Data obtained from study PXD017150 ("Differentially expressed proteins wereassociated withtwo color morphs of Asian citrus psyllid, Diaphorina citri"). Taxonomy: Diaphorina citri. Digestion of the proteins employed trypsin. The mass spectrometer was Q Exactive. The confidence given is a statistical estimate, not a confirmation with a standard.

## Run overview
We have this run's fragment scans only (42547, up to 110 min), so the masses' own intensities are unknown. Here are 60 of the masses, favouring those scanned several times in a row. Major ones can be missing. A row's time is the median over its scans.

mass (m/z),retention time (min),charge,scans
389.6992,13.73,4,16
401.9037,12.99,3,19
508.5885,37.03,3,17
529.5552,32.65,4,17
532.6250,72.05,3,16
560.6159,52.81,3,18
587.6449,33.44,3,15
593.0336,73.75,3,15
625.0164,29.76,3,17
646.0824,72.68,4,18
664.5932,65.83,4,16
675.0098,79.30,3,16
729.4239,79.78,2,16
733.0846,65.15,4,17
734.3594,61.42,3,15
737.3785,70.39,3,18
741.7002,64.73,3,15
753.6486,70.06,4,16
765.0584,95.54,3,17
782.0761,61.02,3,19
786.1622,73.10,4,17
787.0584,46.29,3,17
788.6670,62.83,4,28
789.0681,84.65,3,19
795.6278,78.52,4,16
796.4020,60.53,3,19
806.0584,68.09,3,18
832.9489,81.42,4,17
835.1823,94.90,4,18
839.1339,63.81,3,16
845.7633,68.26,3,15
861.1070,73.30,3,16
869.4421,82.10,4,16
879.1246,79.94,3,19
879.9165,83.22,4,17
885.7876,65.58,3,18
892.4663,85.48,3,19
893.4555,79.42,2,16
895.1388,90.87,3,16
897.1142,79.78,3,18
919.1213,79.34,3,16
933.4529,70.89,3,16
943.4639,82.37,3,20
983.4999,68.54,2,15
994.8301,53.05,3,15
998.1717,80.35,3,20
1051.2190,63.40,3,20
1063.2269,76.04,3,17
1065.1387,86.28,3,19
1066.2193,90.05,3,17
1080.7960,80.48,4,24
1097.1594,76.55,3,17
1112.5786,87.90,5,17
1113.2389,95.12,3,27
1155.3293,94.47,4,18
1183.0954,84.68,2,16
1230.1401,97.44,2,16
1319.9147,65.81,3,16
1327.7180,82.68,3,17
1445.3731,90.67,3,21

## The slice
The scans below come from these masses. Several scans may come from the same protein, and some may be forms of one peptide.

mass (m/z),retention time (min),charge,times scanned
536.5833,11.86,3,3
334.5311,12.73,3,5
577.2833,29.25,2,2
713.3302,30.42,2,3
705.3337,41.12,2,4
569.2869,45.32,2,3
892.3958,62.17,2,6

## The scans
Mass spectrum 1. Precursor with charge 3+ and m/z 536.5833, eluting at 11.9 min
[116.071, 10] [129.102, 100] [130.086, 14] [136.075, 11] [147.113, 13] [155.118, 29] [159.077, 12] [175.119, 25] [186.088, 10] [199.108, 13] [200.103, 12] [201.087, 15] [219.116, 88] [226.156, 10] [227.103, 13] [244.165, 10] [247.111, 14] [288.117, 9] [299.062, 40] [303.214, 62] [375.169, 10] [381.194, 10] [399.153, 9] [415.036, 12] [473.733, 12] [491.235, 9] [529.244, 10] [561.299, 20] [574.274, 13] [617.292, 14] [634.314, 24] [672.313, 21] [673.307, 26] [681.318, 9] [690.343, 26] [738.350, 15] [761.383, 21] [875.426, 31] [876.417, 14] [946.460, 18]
Peak annotations: no ion series assigned
Possible sequences: no reliable match

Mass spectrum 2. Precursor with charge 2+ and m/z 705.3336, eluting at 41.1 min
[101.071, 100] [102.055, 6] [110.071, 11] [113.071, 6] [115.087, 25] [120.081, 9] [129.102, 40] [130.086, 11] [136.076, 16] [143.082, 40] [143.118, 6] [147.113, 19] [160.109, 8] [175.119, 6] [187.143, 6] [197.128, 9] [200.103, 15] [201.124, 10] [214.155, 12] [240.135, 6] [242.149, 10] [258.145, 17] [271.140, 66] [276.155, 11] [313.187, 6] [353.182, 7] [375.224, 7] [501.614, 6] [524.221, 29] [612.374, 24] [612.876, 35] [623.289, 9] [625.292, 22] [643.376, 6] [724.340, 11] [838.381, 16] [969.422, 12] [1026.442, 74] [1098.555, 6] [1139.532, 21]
Peak annotations:
147.113,y1 +K
276.155,y2 +E
375.224,y3 +V
524.221,y4 +C[Methylthio]
623.289,y5 +V
724.340,y6 +T
838.381,y7 +N
969.422,y8 +M
1026.442,y9 +G
1139.532,y10 +L
143.082,b2 +AA
271.140,b3 +Q
129.102,y1-H2O
130.086,y1-NH3
258.145,y2-H2O
625.292,y11-H2O 2+
115.087,a2
200.103,int. AQ
201.124,int. TV
214.155,int. QL-CO
242.149,int. QL
313.187,int. AQL
101.071,imm Q
102.055,imm E
Possible sequences:
1. AAQLGMNTVC[Methylthio]VEK	almost certain

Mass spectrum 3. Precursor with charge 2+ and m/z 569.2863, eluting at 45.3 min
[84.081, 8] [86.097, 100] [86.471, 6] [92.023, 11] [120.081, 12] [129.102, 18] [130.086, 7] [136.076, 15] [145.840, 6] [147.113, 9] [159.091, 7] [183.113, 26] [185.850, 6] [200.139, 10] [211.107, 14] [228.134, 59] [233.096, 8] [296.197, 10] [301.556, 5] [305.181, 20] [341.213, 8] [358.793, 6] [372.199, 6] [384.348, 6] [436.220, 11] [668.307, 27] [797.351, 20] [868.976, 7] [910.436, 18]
Peak annotations:
147.113,y1 +K
305.181,y3 +GT
436.220,y4 +M
668.307,y6 +TM
797.351,y7 +E
910.436,y8 +L
228.134,b2 +LN
341.213,b3 +L
129.102,y1-H2O
130.086,y1-NH3
211.107,b2-NH3
200.139,a2
233.096,int. TM
84.081,imm K-NH3
86.097,imm L/I
Possible sequences:
1. LNLETMMGTK	almost certain

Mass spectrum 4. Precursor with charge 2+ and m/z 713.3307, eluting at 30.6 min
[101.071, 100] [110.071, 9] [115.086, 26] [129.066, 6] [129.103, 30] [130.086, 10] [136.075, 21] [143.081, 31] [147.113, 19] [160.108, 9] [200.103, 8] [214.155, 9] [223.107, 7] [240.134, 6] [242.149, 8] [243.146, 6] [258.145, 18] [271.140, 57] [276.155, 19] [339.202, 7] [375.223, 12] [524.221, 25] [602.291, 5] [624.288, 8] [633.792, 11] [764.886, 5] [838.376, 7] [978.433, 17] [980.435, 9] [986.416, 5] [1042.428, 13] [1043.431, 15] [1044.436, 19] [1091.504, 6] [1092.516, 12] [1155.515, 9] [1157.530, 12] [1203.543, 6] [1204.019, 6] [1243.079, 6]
Against scan 2, this peptide measures about 15.99 Da heavier. Recurring here: scan 2's b2, b3, y1, y2, y3, y4 and y7. Shifted by that mass: scan 2's y9 to 1042.428, y10 to 1155.515.
Peak annotations:
147.113,y1 +K
276.155,y2 +E
375.223,y3 +V
524.221,y4 +C[Methylthio]
838.376,y7 +NTV
1042.428,y9 +GM[Oxidation]
1155.515,y10 +L
143.081,b2 +AA
271.140,b3 +Q
129.103,y1-H2O
130.086,y1-NH3
258.145,y2-H2O
978.433,y9-CH4SO
115.086,a2
243.146,a3
200.103,int. AQ
214.155,int. QL-CO
242.149,int. QL
101.071,imm Q
1043.431,y9 isotope
1044.436,y9 2nd isotope
Possible sequences:
1. AAQLGM[Oxidation]NTVC[Methylthio]VEK	almost certain

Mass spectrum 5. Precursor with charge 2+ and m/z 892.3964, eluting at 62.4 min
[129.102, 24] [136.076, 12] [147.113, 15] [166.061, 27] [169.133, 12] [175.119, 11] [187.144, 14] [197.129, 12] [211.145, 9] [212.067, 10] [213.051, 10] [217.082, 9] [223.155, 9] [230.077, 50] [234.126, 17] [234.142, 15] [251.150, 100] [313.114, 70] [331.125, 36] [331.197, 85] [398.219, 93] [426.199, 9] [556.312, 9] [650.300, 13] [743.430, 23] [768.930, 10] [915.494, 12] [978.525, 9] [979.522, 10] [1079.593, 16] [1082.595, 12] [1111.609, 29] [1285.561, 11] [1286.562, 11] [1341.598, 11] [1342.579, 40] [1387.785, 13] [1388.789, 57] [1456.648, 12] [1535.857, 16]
Peak annotations:
147.113,y1 +K
234.142,y2 +S
331.197,y3 +P
650.300,y6 +GC[Methylthio]I
230.077,b2 +ND
331.125,b3 +T
129.102,y1-H2O
212.067,b2-H2O
213.051,b2-NH3
313.114,b3-H2O
426.199,b4-H2O
Possible sequences:
1. NDTLGGTC[Methylthio]LNVGC[Methylthio]IPSK	highly likely

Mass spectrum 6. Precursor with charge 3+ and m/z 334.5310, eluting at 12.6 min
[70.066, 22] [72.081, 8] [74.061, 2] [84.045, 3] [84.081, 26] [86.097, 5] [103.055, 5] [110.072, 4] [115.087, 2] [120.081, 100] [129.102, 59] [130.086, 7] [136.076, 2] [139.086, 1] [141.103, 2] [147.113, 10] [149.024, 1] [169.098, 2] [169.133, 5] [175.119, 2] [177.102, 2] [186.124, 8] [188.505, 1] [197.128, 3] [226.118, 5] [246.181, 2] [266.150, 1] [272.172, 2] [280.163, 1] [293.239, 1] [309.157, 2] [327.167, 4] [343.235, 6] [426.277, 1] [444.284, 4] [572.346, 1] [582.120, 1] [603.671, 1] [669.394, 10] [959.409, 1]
Peak annotations:
147.113,y1 +K
74.061,y1 2+
246.181,y2 +V
343.235,y3 +P
444.284,y4 +T
572.346,y5 +Q
669.394,y6 +P
129.102,y1-H2O
130.086,y1-NH3
426.277,y4-H2O
177.102,a2
169.133,int. PV-CO
186.124,int. GK
197.128,int. PV
226.118,int. PQ
309.157,int. PQT-H2O
327.167,int. PQT
70.066,imm P
72.081,imm V
84.045,imm Q-NH3
84.081,imm K-NH3
120.081,imm F
Possible sequences:
1. FGKPQTPVK	almost certain

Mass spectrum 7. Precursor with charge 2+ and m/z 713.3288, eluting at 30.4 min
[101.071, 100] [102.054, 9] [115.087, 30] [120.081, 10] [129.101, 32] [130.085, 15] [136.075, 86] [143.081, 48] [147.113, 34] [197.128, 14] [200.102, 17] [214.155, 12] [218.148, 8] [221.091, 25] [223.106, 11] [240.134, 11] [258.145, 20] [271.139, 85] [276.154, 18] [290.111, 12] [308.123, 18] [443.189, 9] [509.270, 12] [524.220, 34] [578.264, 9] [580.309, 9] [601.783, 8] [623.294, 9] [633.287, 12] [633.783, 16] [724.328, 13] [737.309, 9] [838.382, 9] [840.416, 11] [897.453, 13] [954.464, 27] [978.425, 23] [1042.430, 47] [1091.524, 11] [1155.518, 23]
The same precursor as scan 4 and at about the same time. Recurring here: that scan's b2, b3, y1, y2, y4, y7, y9 and y10.
Peak annotations:
147.113,y1 +K
276.154,y2 +E
524.220,y4 +C[Methylthio]V
623.294,y5 +V
724.328,y6 +T
838.382,y7 +N
1042.430,y9 +GM[Oxidation]
1155.518,y10 +L
578.264,y10 2+
143.081,b2 +AA
271.139,b3 +Q
129.101,y1-H2O
130.085,y1-NH3
258.145,y2-H2O
1091.524,y10-CH4SO
633.287,y11-H2O 2+
633.783,y11-NH3 2+
115.087,a2
200.102,int. AQ
101.071,imm Q
102.054,imm E
Possible sequences:
1. AAQLGM[Oxidation]NTVC[Methylthio]VEK	almost certain

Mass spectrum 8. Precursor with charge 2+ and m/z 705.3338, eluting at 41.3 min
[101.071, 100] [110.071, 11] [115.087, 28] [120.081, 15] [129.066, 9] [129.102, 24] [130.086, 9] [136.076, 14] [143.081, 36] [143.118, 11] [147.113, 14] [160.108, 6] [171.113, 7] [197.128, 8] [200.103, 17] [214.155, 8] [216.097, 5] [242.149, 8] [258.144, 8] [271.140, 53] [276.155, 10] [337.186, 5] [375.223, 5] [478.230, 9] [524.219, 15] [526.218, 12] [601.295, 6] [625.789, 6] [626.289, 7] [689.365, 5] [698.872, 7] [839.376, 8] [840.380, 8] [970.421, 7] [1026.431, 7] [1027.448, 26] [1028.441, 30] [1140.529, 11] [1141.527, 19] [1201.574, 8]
Same precursor as scan 2 and at about the same time. Recurring here: that scan's b2, b3, y1, y2, y3 and y4.
Peak annotations:
147.113,y1 +K
276.155,y2 +E
375.223,y3 +V
524.219,y4 +C[Methylthio]
143.081,b2 +AA
271.140,b3 +Q
129.102,y1-H2O
130.086,y1-NH3
258.144,y2-H2O
115.087,a2
101.071,imm Q
Possible sequences:
1. AAQLGMNTVC[Methylthio]VEK	almost certain

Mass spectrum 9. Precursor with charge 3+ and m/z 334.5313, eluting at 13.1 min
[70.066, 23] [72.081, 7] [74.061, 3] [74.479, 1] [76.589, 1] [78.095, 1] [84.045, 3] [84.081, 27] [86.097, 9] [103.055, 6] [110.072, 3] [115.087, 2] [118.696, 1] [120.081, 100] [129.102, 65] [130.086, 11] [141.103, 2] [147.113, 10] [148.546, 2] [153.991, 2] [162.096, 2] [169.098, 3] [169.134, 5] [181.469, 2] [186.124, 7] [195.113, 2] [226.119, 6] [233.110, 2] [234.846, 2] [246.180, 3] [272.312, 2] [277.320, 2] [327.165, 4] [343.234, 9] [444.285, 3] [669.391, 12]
The same precursor as scan 6. The peaks in common include scan 6's y1, y1 2+, y2, y3, y4 and y6.
Peak annotations:
147.113,y1 +K
74.061,y1 2+
246.180,y2 +V
343.234,y3 +P
444.285,y4 +T
669.391,y6 +PQ
129.102,y1-H2O
130.086,y1-NH3
186.124,int. GK
226.119,int. PQ
327.165,int. PQT
70.066,imm P
72.081,imm V
84.045,imm Q-NH3
84.081,imm K-NH3
120.081,imm F
Possible sequences:
1. FGKPQTPVK	almost certain

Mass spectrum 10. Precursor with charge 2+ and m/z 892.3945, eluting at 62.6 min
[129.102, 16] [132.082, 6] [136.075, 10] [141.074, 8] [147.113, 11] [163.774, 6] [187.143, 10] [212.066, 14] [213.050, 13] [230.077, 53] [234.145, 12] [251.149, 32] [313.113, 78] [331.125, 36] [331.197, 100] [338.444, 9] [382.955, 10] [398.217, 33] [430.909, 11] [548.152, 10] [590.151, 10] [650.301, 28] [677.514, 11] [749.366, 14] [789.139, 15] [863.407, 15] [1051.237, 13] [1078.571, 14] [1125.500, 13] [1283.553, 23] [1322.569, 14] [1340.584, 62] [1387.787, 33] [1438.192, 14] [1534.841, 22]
Same precursor as scan 5 and at about the same time. The peaks in common include that scan's b2, b3, y1, y2, y3 and y6.
Peak annotations:
147.113,y1 +K
234.145,y2 +S
331.197,y3 +P
650.301,y6 +GC[Methylthio]I
749.366,y7 +V
863.407,y8 +N
1125.500,y10 +C[Methylthio]L
1283.553,y12 +GT
1340.584,y13 +G
230.077,b2 +ND
331.125,b3 +T
129.102,y1-H2O
1322.569,y13-H2O
212.066,b2-H2O
213.050,b2-NH3
313.113,b3-H2O
Possible sequences:
1. NDTLGGTC[Methylthio]LNVGC[Methylthio]IPSK	almost certain

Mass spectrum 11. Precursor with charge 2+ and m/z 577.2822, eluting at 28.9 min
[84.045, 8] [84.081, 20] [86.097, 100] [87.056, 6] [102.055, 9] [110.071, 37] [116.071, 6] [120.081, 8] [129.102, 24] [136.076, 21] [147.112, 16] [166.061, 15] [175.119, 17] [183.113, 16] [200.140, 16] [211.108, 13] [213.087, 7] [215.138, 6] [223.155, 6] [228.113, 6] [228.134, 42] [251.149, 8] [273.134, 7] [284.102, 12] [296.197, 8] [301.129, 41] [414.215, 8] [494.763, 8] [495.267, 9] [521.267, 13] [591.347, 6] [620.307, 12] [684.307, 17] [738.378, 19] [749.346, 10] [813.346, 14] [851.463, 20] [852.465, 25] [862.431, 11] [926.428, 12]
Peak annotations:
147.112,y1 +K
684.307,y6
813.346,y7 +E
926.428,y8 +L
228.134,b2 +LN
129.102,y1-H2O
620.307,y6-CH4SO
749.346,y7-CH4SO
862.431,y8-CH4SO
211.108,b2-NH3
200.140,a2
84.045,imm E-H2O
84.081,imm K-NH3
86.097,imm L/I
87.056,imm N
102.055,imm E
Possible sequences:
1. LNLETMM[Oxidation]GTK	about even
2. LNLETM[Oxidation]MGTK	about even

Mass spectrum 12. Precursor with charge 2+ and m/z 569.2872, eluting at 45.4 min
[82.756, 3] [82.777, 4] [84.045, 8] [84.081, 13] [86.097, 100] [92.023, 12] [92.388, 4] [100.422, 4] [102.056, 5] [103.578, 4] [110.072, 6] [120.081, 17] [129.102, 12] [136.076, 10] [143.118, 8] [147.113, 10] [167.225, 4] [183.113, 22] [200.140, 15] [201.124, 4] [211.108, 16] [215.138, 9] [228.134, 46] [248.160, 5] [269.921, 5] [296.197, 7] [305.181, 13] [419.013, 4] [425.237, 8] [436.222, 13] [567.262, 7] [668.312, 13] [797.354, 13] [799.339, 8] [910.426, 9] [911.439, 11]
The same precursor as scan 3 and at about the same time. The peaks in common include that scan's b2, y1, y3, y4, y6 and y7.
Peak annotations:
147.113,y1 +K
248.160,y2 +T
305.181,y3 +G
436.222,y4 +M
567.262,y5 +M
668.312,y6 +T
797.354,y7 +E
228.134,b2 +LN
129.102,y1-H2O
211.108,b2-NH3
200.140,a2
84.045,imm E-H2O
84.081,imm K-NH3
86.097,imm L/I
102.056,imm E
Possible sequences:
1. LNLETMMGTK	almost certain

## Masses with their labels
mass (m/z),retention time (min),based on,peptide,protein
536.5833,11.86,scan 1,unassigned,-
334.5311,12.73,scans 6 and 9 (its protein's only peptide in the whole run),FGKPQTPVK,Conserved oligomeric Golgi complex subunit 4 (A0A3Q0IRI8) (rests on one peptide)
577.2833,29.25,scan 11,LNLETMM[Oxidation]GTK (site uncertain),dihydrolipoyl dehydrogenase (A0A3Q0IP13)
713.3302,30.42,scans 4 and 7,AAQLGM[Oxidation]NTVC[Methylthio]VEK,dihydrolipoyl dehydrogenase (A0A3Q0IP13)
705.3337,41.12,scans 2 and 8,AAQLGMNTVC[Methylthio]VEK,dihydrolipoyl dehydrogenase (A0A3Q0IP13)
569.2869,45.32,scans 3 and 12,LNLETMMGTK,dihydrolipoyl dehydrogenase (A0A3Q0IP13)
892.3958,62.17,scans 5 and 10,NDTLGGTC[Methylthio]LNVGC[Methylthio]IPSK,dihydrolipoyl dehydrogenase (A0A3Q0IP13)

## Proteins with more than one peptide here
- Scans 2, 3, 4, 5, 7, 8, 10, 11 and 12: 3 peptides of dihydrolipoyl dehydrogenase (LOC103525038, A0A3Q0IP13). These scans cover residues 50-79 and 108-117 of its 752 residues.